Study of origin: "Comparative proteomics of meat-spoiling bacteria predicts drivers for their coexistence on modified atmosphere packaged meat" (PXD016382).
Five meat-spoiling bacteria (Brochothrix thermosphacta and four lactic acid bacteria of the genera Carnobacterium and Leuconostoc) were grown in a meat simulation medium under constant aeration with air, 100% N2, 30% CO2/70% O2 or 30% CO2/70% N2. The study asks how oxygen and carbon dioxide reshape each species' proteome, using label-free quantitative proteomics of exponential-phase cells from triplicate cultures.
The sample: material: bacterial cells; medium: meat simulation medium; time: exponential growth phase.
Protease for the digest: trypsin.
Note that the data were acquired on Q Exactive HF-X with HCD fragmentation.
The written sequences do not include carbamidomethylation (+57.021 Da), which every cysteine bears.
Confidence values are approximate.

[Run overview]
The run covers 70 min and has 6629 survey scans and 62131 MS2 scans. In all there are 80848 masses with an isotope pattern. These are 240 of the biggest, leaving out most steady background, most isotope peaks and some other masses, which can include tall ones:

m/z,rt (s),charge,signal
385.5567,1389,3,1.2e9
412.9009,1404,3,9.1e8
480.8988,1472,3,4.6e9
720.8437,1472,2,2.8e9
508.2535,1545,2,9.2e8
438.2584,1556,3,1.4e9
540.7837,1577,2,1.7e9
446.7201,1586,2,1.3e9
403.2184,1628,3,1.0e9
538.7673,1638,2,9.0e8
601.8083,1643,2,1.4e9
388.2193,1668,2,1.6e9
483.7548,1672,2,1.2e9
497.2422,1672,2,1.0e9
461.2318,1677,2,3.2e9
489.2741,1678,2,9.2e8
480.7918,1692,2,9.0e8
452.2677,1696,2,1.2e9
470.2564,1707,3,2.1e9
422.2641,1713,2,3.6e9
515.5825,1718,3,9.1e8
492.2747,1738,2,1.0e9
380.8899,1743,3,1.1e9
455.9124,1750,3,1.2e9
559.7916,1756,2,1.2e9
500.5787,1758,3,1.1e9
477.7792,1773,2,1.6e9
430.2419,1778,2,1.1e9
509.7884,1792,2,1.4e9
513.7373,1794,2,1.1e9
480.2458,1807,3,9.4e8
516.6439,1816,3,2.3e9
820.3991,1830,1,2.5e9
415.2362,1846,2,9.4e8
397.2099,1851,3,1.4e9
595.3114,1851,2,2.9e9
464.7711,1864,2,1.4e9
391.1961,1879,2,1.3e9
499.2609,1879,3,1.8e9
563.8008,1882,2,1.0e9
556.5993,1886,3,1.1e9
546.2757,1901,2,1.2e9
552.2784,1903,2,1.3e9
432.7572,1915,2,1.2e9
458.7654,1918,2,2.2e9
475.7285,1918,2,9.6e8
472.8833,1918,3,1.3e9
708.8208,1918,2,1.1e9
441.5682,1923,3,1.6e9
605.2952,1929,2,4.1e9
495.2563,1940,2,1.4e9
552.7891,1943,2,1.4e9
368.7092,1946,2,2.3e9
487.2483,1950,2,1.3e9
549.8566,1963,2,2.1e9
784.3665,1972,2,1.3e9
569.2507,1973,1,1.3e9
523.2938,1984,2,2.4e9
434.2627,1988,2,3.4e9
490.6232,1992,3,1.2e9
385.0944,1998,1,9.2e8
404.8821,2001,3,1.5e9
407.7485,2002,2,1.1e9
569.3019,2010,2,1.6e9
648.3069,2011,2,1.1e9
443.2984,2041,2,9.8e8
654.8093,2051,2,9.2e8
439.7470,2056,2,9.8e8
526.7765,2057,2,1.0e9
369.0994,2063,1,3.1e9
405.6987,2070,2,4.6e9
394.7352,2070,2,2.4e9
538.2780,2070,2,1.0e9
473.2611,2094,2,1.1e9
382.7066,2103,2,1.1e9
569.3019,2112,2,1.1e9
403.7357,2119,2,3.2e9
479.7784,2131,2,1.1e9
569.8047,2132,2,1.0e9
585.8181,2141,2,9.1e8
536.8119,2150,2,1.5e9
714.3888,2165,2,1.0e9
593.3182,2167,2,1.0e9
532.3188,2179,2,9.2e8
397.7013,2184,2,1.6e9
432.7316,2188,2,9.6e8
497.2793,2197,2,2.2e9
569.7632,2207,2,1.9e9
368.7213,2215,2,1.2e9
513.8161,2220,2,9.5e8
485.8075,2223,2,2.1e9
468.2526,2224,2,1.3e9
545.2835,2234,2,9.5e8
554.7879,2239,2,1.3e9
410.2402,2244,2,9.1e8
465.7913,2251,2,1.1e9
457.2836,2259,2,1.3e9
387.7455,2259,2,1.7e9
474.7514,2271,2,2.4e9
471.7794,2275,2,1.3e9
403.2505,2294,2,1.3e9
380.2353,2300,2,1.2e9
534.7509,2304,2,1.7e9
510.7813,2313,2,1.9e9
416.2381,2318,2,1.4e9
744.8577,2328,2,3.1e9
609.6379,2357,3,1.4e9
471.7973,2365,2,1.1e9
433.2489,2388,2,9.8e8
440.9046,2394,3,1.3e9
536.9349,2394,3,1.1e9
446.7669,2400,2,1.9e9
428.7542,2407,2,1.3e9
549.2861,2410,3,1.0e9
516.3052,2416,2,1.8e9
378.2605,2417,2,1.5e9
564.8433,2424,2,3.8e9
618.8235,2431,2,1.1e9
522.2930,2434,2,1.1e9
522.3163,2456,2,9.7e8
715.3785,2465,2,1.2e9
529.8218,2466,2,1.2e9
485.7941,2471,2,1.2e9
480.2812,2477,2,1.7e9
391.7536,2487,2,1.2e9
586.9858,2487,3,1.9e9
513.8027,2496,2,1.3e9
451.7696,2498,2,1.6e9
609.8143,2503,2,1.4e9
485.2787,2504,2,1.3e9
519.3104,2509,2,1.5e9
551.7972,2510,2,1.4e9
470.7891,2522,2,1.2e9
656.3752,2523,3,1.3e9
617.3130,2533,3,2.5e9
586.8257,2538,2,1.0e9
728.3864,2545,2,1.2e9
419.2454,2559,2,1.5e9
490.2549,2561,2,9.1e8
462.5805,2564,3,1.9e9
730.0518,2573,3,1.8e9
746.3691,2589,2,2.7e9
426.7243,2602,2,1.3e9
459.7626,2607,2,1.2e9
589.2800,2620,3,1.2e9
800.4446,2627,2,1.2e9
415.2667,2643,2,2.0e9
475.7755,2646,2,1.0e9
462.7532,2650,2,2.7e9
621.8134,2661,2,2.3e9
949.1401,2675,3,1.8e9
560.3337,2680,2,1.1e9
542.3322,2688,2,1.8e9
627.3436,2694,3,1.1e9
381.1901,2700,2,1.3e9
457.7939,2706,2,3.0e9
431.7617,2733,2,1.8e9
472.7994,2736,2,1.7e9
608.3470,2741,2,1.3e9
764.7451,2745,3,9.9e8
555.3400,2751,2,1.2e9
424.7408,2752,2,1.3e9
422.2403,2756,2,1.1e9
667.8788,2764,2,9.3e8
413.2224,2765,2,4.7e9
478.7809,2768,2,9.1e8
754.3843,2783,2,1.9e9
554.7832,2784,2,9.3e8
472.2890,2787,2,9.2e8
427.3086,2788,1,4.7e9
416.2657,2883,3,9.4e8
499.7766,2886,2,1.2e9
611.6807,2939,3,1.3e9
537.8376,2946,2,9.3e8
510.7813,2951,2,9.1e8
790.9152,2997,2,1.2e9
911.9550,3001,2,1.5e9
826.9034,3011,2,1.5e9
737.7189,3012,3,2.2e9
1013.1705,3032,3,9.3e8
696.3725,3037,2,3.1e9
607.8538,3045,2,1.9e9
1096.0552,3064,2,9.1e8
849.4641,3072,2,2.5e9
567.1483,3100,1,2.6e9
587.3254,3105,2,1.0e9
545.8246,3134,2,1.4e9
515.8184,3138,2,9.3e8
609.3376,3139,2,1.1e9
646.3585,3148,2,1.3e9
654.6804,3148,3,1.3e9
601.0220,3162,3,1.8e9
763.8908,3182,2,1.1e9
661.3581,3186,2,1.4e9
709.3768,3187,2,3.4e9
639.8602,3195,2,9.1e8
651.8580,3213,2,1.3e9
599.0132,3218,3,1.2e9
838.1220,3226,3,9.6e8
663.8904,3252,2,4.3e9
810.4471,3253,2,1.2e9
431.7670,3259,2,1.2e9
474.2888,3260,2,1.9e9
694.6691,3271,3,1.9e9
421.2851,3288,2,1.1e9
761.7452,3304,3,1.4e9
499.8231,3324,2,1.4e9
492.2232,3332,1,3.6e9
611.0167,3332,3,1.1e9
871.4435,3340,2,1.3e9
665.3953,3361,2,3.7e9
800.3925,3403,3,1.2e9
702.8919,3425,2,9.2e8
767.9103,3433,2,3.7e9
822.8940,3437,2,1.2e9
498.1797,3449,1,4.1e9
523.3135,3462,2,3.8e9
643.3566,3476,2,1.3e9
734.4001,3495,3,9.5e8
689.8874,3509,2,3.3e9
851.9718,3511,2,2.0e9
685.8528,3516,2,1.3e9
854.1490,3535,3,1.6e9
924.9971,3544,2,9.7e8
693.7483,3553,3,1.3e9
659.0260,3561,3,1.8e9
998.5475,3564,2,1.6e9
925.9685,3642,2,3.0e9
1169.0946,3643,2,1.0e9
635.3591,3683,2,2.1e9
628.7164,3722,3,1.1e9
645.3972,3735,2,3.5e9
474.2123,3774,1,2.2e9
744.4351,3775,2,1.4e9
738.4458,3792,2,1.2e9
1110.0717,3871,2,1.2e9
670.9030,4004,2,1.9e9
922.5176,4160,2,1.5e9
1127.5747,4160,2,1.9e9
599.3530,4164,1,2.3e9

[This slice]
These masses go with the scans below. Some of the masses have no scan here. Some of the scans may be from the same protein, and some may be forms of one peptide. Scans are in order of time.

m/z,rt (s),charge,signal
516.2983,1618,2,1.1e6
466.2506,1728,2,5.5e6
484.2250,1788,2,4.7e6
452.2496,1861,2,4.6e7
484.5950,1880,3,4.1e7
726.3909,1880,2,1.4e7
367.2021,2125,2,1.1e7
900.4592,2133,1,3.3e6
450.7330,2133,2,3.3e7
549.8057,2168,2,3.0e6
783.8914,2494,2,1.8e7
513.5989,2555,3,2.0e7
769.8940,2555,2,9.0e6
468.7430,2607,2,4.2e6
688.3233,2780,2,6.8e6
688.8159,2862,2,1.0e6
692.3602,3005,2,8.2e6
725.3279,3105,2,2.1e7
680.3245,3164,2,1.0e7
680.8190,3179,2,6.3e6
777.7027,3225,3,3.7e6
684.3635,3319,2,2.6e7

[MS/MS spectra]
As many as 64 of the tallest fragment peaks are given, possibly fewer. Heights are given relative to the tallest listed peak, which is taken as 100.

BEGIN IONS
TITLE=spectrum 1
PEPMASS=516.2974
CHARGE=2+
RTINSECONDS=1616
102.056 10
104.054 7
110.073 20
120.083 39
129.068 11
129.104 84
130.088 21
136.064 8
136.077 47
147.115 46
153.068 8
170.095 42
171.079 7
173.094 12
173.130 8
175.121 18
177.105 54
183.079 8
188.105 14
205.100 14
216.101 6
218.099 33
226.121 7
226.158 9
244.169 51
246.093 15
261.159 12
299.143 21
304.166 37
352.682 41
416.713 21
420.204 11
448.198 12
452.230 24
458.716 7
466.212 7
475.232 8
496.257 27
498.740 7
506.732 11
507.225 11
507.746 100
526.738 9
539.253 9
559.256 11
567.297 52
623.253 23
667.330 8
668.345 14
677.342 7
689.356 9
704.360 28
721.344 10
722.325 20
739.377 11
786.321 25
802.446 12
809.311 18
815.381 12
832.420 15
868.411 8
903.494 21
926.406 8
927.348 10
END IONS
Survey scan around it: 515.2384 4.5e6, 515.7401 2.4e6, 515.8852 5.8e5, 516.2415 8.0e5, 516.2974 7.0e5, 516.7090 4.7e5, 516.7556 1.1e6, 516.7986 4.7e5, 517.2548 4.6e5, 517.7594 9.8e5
Rank 1: KTIDEANIK
Confidence in the match: 90%
Alternative assignments: -
Explained peaks: imm. E at 102.056, y1-NH3 at 130.088, y1 at 147.115, y6 at 689.356, y7 at 802.446, y8 at 903.494

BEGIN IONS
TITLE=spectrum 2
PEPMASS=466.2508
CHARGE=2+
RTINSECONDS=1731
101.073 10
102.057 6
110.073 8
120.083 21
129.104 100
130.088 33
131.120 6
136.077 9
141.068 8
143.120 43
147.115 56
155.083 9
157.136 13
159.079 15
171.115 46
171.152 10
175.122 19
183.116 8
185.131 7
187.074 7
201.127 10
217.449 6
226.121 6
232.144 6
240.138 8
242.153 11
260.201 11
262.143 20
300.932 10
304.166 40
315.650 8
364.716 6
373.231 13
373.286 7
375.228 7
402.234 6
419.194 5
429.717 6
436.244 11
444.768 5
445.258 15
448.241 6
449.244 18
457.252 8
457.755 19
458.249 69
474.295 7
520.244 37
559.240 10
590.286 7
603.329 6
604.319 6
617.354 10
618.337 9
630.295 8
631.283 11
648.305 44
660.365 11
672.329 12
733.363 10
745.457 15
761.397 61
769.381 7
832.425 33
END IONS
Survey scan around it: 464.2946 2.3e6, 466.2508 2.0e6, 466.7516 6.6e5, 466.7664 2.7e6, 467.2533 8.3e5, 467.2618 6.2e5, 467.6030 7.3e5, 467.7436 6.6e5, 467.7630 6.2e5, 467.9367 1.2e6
Rank 1: VALQTDER
Confidence in the match: 99%
Alternative assignments: -
Explained peaks: imm. Q at 101.073, imm. E at 102.057, a2 at 143.120, b2 at 171.115, y1 at 175.122, y2 at 304.166, y5-H2O++ at 315.650, y3 at 419.194, prec-H2O++ at 457.252, y4 at 520.244, y5-H2O at 630.295, y5-NH3 at 631.283, y5 at 648.305, y6 at 761.397, y7 at 832.425

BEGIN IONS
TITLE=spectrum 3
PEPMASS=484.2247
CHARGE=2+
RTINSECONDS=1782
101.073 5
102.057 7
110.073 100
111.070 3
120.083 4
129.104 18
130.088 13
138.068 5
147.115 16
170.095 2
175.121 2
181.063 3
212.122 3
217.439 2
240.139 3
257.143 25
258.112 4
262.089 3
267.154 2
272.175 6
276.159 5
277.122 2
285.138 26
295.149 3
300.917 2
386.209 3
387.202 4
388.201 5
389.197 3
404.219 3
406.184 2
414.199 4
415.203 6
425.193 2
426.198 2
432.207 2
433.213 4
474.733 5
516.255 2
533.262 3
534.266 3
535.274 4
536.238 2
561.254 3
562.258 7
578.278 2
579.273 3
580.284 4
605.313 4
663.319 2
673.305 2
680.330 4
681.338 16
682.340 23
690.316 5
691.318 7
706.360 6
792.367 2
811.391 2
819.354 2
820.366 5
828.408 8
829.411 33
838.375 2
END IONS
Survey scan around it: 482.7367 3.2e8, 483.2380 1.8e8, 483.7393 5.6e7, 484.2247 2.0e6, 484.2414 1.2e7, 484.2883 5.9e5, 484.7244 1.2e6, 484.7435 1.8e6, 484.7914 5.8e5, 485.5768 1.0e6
Rank 1: unknown

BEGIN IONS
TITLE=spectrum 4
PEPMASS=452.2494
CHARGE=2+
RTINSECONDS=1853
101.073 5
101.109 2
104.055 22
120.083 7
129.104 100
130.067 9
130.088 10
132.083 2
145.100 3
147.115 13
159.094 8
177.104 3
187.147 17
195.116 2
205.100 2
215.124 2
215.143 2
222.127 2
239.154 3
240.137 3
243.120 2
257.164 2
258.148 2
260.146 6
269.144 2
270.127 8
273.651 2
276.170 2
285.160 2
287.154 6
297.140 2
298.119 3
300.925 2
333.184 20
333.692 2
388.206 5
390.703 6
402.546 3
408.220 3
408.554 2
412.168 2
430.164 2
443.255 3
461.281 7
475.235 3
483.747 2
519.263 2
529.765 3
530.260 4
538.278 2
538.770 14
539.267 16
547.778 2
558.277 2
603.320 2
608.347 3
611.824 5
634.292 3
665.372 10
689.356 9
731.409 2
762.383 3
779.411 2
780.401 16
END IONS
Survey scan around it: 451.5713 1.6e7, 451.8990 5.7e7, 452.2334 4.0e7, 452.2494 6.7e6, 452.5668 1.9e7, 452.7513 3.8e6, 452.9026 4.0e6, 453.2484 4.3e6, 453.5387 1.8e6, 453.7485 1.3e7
Rank 1: TIDEANIK
Confidence in the match: 70%
Alternative assignments: -
Explained peaks: y1-NH3 at 130.088, y1 at 147.115, a2 at 187.147, b2 at 215.143, y6 at 689.356

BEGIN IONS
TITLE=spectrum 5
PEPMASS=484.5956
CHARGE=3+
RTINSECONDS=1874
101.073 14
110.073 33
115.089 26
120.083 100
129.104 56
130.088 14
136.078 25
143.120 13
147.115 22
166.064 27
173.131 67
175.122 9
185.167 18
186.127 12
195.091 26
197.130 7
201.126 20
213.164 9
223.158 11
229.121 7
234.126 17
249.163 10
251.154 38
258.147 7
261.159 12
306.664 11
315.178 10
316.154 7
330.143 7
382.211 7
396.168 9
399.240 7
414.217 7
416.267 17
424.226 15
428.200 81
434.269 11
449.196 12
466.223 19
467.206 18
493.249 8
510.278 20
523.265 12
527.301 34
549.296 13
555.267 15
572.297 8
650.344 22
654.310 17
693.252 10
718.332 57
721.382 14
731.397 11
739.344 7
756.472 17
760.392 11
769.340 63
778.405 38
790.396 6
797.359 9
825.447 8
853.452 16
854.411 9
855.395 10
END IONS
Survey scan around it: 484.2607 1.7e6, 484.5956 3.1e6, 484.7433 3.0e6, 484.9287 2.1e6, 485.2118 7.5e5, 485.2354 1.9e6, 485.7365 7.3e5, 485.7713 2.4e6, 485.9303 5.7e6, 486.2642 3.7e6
Rank 1: KGVNQFGATDTSVK
Confidence in the match: 99%
Alternative assignments: -
Explained peaks: imm. Q at 101.073, imm. F at 120.083, y1-H2O at 129.104, y1-NH3 at 130.088, y1 at 147.115, b2 at 186.127, b4-NH3 at 382.211, b4 at 399.240, y4 at 434.269, b5-NH3 at 510.278, b5 at 527.301, y5 at 549.296, y6 at 650.344, y7 at 721.382, b7 at 731.397, y8-H2O at 760.392, y8 at 778.405

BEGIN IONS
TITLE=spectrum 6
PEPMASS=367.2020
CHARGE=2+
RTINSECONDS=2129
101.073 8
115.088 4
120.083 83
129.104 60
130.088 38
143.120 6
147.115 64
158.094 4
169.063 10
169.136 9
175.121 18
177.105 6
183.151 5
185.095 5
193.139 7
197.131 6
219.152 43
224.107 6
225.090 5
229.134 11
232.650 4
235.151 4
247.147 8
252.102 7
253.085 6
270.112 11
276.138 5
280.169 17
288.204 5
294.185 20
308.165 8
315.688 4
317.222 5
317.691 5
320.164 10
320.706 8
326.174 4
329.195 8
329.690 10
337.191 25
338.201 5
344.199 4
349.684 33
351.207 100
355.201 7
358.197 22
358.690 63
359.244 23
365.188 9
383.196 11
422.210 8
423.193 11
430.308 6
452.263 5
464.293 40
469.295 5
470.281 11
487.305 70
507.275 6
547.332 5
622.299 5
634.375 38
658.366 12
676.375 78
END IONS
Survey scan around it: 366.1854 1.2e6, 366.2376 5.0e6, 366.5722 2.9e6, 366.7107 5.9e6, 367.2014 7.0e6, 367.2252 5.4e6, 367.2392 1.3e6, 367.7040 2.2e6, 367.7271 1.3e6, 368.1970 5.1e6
Rank 1: LPDGGFK
Confidence in the match: 30%
Alternative assignments: -
Explained peaks: imm. F at 120.083, y1-H2O at 129.104, y1-NH3 at 130.088, y1 at 147.115, a2 at 183.151, b2-H2O at 193.139, int(PDG) at 270.112, y2 at 294.185, b3-H2O at 308.165, b3 at 326.174, y3 at 351.207, a4 at 355.201, prec-H2O++ at 358.197, prec-NH3++ at 358.690, b4-H2O at 365.188, b4 at 383.196, b5-H2O at 422.210

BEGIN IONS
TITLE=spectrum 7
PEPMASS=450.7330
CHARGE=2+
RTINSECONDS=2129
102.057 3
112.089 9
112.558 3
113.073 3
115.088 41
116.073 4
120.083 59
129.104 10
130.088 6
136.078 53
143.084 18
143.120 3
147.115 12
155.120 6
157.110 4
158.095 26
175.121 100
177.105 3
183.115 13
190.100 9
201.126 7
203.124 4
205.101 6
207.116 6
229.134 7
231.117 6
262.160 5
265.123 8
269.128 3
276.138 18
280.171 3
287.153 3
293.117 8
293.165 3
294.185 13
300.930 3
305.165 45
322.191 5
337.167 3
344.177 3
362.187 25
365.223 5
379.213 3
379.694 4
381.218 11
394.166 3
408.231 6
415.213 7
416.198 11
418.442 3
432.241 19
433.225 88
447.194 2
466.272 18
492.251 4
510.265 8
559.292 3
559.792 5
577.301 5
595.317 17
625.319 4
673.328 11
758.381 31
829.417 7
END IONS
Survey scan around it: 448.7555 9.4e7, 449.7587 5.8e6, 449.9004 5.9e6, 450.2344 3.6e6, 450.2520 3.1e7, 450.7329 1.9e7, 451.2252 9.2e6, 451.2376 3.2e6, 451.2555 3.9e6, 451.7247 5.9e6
Rank 1: AAYETAFK
Confidence in the match: 99%
Alternative assignments: -
Explained peaks: imm. E at 102.057, a2 at 115.088, imm. F at 120.083, y1-H2O at 129.104, y1-NH3 at 130.088, imm. Y at 136.078, b2 at 143.084, y1 at 147.115, y2 at 294.185, y3 at 365.223, y6++ at 379.694, int(YET) at 394.166, y7++ at 415.213, y4 at 466.272, y5-H2O at 577.301, y5 at 595.317, y6 at 758.381, y7 at 829.417

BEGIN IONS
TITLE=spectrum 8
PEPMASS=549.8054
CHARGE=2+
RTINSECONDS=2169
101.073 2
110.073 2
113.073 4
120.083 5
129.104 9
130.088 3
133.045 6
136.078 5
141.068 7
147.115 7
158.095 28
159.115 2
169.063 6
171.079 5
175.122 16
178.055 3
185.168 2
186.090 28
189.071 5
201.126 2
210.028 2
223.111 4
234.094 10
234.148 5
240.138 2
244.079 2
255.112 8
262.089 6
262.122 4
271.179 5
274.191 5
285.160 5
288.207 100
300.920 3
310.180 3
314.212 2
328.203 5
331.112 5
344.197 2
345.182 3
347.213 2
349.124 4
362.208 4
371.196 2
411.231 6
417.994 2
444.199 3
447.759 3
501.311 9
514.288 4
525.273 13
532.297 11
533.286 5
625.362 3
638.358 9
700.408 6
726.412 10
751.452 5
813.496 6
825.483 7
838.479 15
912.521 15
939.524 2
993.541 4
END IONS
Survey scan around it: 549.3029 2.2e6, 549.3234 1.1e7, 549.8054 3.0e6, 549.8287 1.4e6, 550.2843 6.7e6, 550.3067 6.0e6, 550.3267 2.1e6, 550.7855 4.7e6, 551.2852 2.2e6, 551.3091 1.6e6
Rank 1: NASVTTITYK selected as M+1
Confidence in the match: 99%
Alternative assignments: -
Explained peaks: y1-H2O at 129.104, y1-NH3 at 130.088, imm. Y at 136.078, y1 at 147.115, a2 at 158.095, b2-NH3 at 169.063, b2 at 186.090, b3-H2O at 255.112, y2 at 310.180, y3 at 411.231, y8-H2O++ at 447.759, y5 at 625.362, y6 at 726.412, y7 at 825.483, y8 at 912.521

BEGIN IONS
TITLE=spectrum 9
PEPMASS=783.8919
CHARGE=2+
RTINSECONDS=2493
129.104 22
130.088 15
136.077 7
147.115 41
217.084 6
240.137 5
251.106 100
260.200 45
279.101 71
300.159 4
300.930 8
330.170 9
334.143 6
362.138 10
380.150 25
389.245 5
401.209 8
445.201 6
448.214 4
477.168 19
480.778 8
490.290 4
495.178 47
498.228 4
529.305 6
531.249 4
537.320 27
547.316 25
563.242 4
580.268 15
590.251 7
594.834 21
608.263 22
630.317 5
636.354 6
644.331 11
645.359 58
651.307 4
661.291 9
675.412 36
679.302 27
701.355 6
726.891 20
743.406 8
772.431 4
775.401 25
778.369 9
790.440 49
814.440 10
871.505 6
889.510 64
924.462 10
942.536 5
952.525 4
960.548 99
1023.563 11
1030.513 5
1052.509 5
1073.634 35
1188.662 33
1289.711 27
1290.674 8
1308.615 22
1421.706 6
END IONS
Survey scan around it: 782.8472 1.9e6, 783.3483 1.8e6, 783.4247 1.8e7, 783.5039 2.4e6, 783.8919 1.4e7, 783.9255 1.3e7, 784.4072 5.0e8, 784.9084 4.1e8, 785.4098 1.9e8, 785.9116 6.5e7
Rank 1: IGGTWQGENTAGTFK
Confidence in the match: 60%
Alternative assignments: -
Explained peaks: y1-NH3 at 130.088, y1 at 147.115, y10 at 1052.509

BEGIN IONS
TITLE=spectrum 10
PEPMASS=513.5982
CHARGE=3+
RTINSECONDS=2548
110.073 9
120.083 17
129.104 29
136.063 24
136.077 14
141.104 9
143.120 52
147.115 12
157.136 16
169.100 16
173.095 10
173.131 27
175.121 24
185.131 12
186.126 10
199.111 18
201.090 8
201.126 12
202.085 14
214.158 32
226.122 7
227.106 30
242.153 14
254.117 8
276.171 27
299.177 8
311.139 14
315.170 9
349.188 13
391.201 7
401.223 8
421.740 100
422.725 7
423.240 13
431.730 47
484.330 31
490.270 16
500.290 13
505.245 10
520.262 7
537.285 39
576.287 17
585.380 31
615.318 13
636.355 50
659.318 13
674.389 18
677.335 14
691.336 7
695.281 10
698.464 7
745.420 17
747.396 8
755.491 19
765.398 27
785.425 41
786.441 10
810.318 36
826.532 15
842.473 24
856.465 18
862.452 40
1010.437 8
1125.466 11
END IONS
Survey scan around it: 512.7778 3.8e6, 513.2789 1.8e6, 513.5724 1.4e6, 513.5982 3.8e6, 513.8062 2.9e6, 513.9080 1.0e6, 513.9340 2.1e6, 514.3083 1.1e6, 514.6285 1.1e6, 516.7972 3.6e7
Rank 1: NKDFATPEVNFTR
Confidence in the match: 99%
Alternative assignments: -
Explained peaks: imm. F at 120.083, y1 at 175.121, b2-NH3 at 226.122, y2 at 276.171, int(KDF) at 391.201, y7-H2O++ at 422.725, y3 at 423.240, y7++ at 431.730, b4 at 505.245, y4-NH3 at 520.262, y4 at 537.285, b5 at 576.287, y5 at 636.355, b6-H2O at 659.318, b6 at 677.335, y6 at 765.398, y7 at 862.452
Probable second peptide in the scan: EAAGLTPVIR/2 at m/z 513.81, with b2 at 201.090, y4 at 484.330, y5 at 585.380, y6 at 698.464, y7 at 755.491

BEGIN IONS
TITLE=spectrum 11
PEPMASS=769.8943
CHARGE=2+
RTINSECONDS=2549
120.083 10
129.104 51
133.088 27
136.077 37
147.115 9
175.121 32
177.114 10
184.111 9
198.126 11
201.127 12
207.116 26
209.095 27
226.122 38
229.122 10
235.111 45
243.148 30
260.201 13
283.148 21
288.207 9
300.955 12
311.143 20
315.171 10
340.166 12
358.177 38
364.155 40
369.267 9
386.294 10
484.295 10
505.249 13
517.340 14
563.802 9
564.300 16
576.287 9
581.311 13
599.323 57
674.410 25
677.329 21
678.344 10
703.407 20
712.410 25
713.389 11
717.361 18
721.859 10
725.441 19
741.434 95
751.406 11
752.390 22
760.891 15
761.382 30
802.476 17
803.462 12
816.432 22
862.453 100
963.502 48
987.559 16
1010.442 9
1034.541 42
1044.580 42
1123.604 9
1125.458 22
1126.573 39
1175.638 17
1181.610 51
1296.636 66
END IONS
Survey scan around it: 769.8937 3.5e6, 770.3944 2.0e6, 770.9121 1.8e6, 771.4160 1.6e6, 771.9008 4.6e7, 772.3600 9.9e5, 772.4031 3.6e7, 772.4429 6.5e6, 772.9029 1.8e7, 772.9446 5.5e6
The same neutral mass as scan 10, in a different charge state and at about the same time. The peaks in common include that scan's b4, b5, b6, y1 and y7.
Rank 1: NKDFATPEVNFTR
Confidence in the match: 99%
Alternative assignments: -
Explained peaks: imm. F at 120.083, y1 at 175.121, b2-NH3 at 226.122, b2 at 243.148, b3-H2O at 340.166, b3 at 358.177, b4 at 505.249, b5 at 576.287, b6 at 677.329, prec-H2O++ at 760.891, prec-NH3++ at 761.382, y7 at 862.453, y8 at 963.502, y9 at 1034.541, y10 at 1181.610, y11 at 1296.636

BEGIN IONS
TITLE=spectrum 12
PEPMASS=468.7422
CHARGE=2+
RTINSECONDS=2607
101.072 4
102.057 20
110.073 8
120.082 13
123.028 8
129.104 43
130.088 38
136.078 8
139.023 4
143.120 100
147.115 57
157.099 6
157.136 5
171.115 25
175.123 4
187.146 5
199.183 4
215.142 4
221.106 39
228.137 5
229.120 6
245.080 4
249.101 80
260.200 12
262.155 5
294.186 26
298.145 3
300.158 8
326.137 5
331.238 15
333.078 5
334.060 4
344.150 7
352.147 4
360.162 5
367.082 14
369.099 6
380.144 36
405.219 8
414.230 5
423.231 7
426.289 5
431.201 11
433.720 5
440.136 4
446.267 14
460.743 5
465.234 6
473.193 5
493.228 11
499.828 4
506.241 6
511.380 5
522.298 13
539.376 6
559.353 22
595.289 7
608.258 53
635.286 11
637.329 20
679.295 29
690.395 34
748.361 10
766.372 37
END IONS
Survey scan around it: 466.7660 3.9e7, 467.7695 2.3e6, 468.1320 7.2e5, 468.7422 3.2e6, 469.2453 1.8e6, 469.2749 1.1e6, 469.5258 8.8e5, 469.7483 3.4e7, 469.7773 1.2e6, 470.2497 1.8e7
Rank 1: GLEDVEFK
Confidence in the match: 98%
Alternative assignments: -
Explained peaks: imm. E at 102.057, imm. F at 120.082, y1-H2O at 129.104, y1-NH3 at 130.088, a2 at 143.120, y1 at 147.115, b2 at 171.115, y2 at 294.186, b3 at 300.158, int(EDV-H2O) at 326.137, int(EDV) at 344.150, y3-H2O at 405.219, y3 at 423.231, int(EDVE) at 473.193, y4 at 522.298, y5 at 637.329, y6-H2O at 748.361, y6 at 766.372

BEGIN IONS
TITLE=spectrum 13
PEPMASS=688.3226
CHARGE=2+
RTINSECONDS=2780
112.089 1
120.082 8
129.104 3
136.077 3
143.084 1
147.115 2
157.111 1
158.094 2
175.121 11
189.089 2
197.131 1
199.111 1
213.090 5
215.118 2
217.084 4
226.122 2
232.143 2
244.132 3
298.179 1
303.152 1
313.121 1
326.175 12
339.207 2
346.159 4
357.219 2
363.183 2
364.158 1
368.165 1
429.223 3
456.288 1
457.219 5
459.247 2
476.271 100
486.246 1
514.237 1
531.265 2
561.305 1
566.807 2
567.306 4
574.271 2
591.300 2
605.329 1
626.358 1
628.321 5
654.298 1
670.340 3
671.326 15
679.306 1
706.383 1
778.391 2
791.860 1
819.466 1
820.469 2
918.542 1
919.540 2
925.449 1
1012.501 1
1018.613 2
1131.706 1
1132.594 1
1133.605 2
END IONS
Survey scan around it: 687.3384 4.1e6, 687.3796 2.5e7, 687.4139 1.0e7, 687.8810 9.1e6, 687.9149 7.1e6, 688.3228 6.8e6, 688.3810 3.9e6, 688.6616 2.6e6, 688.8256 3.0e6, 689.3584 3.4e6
Rank 1: SEFSFVDM[Oxidation]NGVK
Confidence in the match: 90%
Alternative assignments: -
Explained peaks: imm. F at 120.082, y1-H2O at 129.104, y1 at 147.115, a2 at 189.089, b2 at 217.084, b3 at 364.158, y6 at 679.306, y7 at 778.391, y8 at 925.449, y9 at 1012.501
Probable second peptide in the scan: DKLVVLTGLSGSGK/2 at m/z 687.41, with b2 at 244.132, b3 at 357.219, b4 at 456.288, y7 at 605.329, y8 at 706.383, y9 at 819.466, y10 at 918.542

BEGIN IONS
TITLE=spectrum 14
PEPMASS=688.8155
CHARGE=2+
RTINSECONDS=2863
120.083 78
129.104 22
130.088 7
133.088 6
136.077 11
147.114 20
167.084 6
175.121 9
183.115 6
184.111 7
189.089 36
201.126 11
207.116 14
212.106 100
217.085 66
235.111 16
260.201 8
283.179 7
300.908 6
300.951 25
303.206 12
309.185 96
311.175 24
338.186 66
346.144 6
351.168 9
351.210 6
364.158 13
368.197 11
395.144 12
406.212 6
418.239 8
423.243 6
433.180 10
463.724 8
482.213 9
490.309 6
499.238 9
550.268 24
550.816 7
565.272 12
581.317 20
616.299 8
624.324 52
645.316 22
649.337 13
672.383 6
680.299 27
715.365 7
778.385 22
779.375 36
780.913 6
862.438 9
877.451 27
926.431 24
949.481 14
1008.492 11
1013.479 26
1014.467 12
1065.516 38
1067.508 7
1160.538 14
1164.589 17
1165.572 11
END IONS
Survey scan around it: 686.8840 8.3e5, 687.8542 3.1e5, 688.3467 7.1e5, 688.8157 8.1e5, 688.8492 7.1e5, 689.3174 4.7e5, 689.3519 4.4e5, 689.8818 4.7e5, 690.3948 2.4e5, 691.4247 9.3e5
Relative to scan 13, this peptide measures about 0.99 Da heavier. Recurring here: that scan's b2, b3 and y1. Moved by the same mass: that scan's y6 to 680.299, y7 to 779.375, y8 to 926.431, y9 to 1013.479.
Rank 1: SEFSFVDM[Oxidation]N[Deamidated]GVK
Confidence in the match: 99%
Alternative assignments: -
Explained peaks: imm. F at 120.083, y1-H2O at 129.104, y1-NH3 at 130.088, y1 at 147.114, a2 at 189.089, b2 at 217.085, y3 at 303.206, b3-H2O at 346.144, b3 at 364.158, y4 at 418.239, b4-H2O at 433.180, y8++ at 463.724, y5 at 565.272, y6-CH4SO at 616.299, y6 at 680.299, y7 at 779.375, y8-CH4SO at 862.438, y8 at 926.431, y9 at 1013.479, y10 at 1160.538

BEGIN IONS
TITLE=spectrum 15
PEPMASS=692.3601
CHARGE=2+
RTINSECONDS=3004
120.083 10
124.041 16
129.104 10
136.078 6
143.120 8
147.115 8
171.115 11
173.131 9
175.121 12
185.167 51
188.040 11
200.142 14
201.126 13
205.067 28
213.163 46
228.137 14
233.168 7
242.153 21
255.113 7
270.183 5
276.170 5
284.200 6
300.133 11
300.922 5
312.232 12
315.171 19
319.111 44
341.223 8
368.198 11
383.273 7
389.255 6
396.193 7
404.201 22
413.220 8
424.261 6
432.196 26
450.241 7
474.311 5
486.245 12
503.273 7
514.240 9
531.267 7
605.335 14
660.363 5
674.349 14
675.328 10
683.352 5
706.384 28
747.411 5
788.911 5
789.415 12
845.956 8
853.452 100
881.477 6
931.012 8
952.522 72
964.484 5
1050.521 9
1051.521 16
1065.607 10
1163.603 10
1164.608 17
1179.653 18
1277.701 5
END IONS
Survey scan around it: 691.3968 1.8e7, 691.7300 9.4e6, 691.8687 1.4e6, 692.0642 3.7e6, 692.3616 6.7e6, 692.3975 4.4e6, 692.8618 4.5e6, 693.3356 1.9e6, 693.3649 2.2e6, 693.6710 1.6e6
Rank 1: GM[Oxidation]NLVFTSELTR
Confidence in the match: 99%
Alternative assignments: -
Explained peaks: imm. F at 120.083, y1 at 175.121, int(LV-CO) at 185.167, int(NL-CO) at 200.142, b2 at 205.067, int(LV) at 213.163, int(NL) at 228.137, b3-CH4SO at 255.113, y2 at 276.170, b3 at 319.111, b4-CH4SO at 368.198, y3 at 389.255, a4 at 404.201, b4 at 432.196, a5 at 503.273, b5-NH3 at 514.240, b5 at 531.267, y5 at 605.335, prec-CH4SO++ at 660.363, prec-H2O++ at 683.352, y6 at 706.384, y7 at 853.452, y8 at 952.522, y9 at 1065.607, y10 at 1179.653

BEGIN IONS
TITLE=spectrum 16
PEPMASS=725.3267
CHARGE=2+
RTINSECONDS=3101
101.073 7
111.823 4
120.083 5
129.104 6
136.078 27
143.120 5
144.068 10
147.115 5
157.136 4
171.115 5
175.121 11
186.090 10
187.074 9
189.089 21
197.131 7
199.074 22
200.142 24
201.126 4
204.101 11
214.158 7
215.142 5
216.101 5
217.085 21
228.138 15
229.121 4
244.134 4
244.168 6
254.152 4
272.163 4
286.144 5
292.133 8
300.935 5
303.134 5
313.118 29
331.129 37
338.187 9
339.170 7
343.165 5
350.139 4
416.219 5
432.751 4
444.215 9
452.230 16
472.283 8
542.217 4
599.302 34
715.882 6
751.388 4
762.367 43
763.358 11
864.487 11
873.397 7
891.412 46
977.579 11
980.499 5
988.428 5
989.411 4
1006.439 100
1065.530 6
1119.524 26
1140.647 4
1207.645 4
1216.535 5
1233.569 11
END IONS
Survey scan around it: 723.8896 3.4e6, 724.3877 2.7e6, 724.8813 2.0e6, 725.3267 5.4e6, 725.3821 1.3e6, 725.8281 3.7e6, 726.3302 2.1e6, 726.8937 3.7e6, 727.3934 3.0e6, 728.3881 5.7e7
Rank 1: DTNLDEYFNYR
Confidence in the match: 99%
Alternative assignments: -
Explained peaks: imm. F at 120.083, imm. Y at 136.078, y1 at 175.121, a2 at 189.089, b2-H2O at 199.074, int(NL-CO) at 200.142, int(LD-CO) at 201.126, int(TN) at 216.101, b2 at 217.085, int(NL) at 228.138, int(LD) at 229.121, a3 at 303.134, b3-H2O at 313.118, b3 at 331.129, y2 at 338.187, int(NLD) at 343.165, a4 at 416.219, b4 at 444.215, y3 at 452.230, b5-NH3 at 542.217, y4 at 599.302, y5 at 762.367, y6-H2O at 873.397, y6 at 891.412, y7-H2O at 988.428, y7-NH3 at 989.411, y7 at 1006.439, y8 at 1119.524, y9-NH3 at 1216.535, y9 at 1233.569

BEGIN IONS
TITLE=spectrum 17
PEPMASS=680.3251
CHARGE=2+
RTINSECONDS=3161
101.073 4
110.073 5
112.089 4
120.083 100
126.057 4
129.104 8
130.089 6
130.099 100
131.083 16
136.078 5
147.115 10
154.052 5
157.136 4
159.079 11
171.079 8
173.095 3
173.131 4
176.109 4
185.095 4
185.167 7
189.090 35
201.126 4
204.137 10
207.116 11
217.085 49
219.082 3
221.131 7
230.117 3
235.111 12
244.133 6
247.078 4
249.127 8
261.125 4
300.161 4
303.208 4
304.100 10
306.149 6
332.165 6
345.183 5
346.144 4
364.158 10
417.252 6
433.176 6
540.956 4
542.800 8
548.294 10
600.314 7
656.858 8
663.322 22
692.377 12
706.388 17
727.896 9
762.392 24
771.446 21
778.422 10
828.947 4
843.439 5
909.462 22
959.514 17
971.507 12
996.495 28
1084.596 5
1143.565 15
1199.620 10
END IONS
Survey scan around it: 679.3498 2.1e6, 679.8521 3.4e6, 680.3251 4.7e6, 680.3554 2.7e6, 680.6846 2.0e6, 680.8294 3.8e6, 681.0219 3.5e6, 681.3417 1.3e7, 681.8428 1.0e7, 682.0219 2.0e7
Relative to scan 13, this peptide measures about 15.99 Da lighter. The peaks in common include scan 13's b2, b3 and y1. Shifted by that mass: scan 13's y6 to 663.322, y7 to 762.392, y8 to 909.462, y9 to 996.495.
Rank 1: SEFSFVDMNGVK
Confidence in the match: 99%
Alternative assignments: -
Explained peaks: imm. F at 120.083, y1-H2O at 129.104, y1-NH3 at 130.089, y1 at 147.115, a2 at 189.090, int(FS-CO) at 207.116, b2 at 217.085, int(DM-CO) at 219.082, int(FS) at 235.111, int(DM) at 247.078, y3 at 303.208, y6++ at 332.165, b3-H2O at 346.144, b3 at 364.158, y4 at 417.252, b4-H2O at 433.176, y5 at 548.294, y6 at 663.322, y7 at 762.392, y8 at 909.462, y9 at 996.495, y10 at 1143.565

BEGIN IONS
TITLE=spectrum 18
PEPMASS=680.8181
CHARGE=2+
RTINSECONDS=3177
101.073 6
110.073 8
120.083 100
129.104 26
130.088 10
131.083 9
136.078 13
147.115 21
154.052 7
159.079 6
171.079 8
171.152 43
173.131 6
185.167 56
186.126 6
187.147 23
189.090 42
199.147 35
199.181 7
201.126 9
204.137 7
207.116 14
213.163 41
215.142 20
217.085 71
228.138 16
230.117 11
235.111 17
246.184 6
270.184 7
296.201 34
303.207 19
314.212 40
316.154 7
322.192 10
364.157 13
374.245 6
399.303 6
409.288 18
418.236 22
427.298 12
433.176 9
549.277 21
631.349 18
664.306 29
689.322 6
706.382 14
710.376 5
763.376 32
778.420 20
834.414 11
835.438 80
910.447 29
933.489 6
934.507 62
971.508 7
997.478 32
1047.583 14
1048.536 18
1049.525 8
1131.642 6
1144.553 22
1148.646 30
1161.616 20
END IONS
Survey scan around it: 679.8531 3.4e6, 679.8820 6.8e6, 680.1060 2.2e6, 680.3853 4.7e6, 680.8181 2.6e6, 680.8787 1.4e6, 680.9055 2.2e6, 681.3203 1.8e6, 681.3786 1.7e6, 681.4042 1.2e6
Compared with scan 17, this peptide measures about 0.99 Da heavier. Recurring here: scan 17's b2, b3, y1 and y3. Moved by the same mass: that scan's y4 to 418.236, y5 to 549.277, y6 to 664.306, y7 to 763.376, y8 to 910.447.
Rank 1: SEFSFVDMN[Deamidated]GVK
Confidence in the match: 99%
Alternative assignments: -
Explained peaks: imm. F at 120.083, y1-H2O at 129.104, y1-NH3 at 130.088, y1 at 147.115, a2 at 189.090, b2 at 217.085, y2 at 246.184, y3 at 303.207, b3 at 364.157, y4 at 418.236, b4-H2O at 433.176, y5 at 549.277, y6 at 664.306, y7 at 763.376, y8 at 910.447, y9 at 997.478, y10 at 1144.553

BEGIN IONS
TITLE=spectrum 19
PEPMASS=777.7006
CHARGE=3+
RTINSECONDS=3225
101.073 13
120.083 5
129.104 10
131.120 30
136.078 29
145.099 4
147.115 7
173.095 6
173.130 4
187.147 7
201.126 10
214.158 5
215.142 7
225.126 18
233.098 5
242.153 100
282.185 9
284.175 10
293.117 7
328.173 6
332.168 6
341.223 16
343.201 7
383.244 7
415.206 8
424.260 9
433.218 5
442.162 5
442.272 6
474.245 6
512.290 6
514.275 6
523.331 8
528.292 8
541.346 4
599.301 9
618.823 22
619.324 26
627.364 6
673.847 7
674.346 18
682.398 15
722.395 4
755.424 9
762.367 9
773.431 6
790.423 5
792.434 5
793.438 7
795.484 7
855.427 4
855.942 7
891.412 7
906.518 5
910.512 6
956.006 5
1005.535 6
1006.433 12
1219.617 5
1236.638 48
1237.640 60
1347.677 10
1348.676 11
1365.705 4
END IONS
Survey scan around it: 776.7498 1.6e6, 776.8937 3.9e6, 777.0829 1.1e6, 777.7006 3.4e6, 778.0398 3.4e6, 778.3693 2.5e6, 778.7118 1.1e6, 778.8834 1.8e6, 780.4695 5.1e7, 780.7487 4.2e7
Against scan 16, this peptide measures about 881.44 Da heavier. Shared peaks include scan 16's y4, y5, y6 and y7.
Rank 1: AAYETAFKDTNLDEYFNYR
Confidence in the match: 60%
Alternative assignments: -
Explained peaks: imm. F at 120.083, imm. Y at 136.078, y4 at 599.301, y5 at 762.367, y6 at 891.412, y7 at 1006.433

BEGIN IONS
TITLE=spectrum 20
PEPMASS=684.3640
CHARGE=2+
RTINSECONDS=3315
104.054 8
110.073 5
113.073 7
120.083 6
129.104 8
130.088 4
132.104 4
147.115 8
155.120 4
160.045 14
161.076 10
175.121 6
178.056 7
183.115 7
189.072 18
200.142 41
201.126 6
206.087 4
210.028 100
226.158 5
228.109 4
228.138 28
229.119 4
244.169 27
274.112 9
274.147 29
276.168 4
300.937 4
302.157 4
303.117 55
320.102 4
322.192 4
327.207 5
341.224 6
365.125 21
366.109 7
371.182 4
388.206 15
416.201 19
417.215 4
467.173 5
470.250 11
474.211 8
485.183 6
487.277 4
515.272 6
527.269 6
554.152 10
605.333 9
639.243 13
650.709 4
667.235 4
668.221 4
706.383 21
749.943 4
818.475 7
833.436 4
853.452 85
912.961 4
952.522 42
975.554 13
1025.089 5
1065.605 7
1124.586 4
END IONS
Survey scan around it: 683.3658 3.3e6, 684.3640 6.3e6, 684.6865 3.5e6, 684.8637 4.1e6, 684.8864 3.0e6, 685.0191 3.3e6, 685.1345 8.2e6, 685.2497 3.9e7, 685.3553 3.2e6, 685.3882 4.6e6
Compared with scan 15, the neutral mass is about 15.99 Da lighter. Shared peaks include that scan's y1, y2, y5, y6, y7, y8 and y9. Shifted by that mass: that scan's b2 to 189.072, b3 to 303.117, b4 to 416.201, b5 to 515.272.
Rank 1: GMNLVFTSELTR
Confidence in the match: 99%
Alternative assignments: -
Explained peaks: imm. M at 104.054, imm. F at 120.083, a2 at 161.076, y1 at 175.121, b2 at 189.072, y2 at 276.168, b3 at 303.117, int(NLV) at 327.207, a4 at 388.206, b4 at 416.201, a5 at 487.277, b5 at 515.272, y5 at 605.333, y6 at 706.383, y7 at 853.452, y8 at 952.522, y9 at 1065.605

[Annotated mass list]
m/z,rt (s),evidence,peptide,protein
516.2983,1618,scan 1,KTIDEANIK,Uncharacterized protein (A0AAW9K8W5)
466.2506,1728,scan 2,VALQTDER,Histidine phosphatase family protein (A0AAW9K4W3)
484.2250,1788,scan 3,unknown,-
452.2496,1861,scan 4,TIDEANIK (uncertain),"Uncharacterized protein (A0AAW9K8W5), if the peptide is right"
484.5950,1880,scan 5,KGVNQFGATDTSVK,Uncharacterized protein (A0AAW9K8W5)
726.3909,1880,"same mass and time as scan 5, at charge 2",KGVNQFGATDTSVK,Uncharacterized protein (A0AAW9K8W5)
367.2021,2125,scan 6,LPDGGFK (only a guess),"Histidine phosphatase family protein (A0AAW9K4W3), if the peptide is right"
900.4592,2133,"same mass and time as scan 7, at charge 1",AAYETAFK,Uncharacterized protein (A0AAW9K8W5)
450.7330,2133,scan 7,AAYETAFK,Uncharacterized protein (A0AAW9K8W5)
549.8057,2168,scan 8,NASVTTITYK selected as M+1,Histidine phosphatase family protein (A0AAW9K4W3)
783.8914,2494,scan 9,IGGTWQGENTAGTFK (uncertain),"Uncharacterized protein (A0AAW9K8W5), if the peptide is right"
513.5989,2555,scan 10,NKDFATPEVNFTR,Uncharacterized protein (A0AAW9K8W5)
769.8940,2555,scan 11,NKDFATPEVNFTR,Uncharacterized protein (A0AAW9K8W5)
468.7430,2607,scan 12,GLEDVEFK,Histidine phosphatase family protein (A0AAW9K4W3)
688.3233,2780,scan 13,SEFSFVDM[Oxidation]NGVK,Uncharacterized protein (A0AAW9K8W5)
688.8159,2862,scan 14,SEFSFVDM[Oxidation]N[Deamidated]GVK,Uncharacterized protein (A0AAW9K8W5)
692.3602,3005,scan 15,GM[Oxidation]NLVFTSELTR,Uncharacterized protein (A0AAW9K8W5)
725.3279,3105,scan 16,DTNLDEYFNYR,Uncharacterized protein (A0AAW9K8W5)
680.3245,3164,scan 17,SEFSFVDMNGVK,Uncharacterized protein (A0AAW9K8W5)
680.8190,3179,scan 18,SEFSFVDMN[Deamidated]GVK,Uncharacterized protein (A0AAW9K8W5)
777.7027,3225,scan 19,AAYETAFKDTNLDEYFNYR (uncertain),"Uncharacterized protein (A0AAW9K8W5), if the peptide is right"
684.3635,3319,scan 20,GMNLVFTSELTR,Uncharacterized protein (A0AAW9K8W5)

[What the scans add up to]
- Scans 1, 5, 7, 10, 11, 13, 14, 15, 16, 17, 18 and 20: 7 peptides of Uncharacterized protein (RAK27_13545, A0AAW9K8W5). These scans cover residues 199-236, 242-250, 276-294 and 311-323 of its 324 residues. Scans 4, 9 and 19 may belong here too.
- Scans 2, 8 and 12: 3 peptides of Histidine phosphatase family protein (RAK27_13180, A0AAW9K4W3). These scans cover residues 88-95, 122-129 and 249-258 of its 281 residues. Scan 6 may belong here too.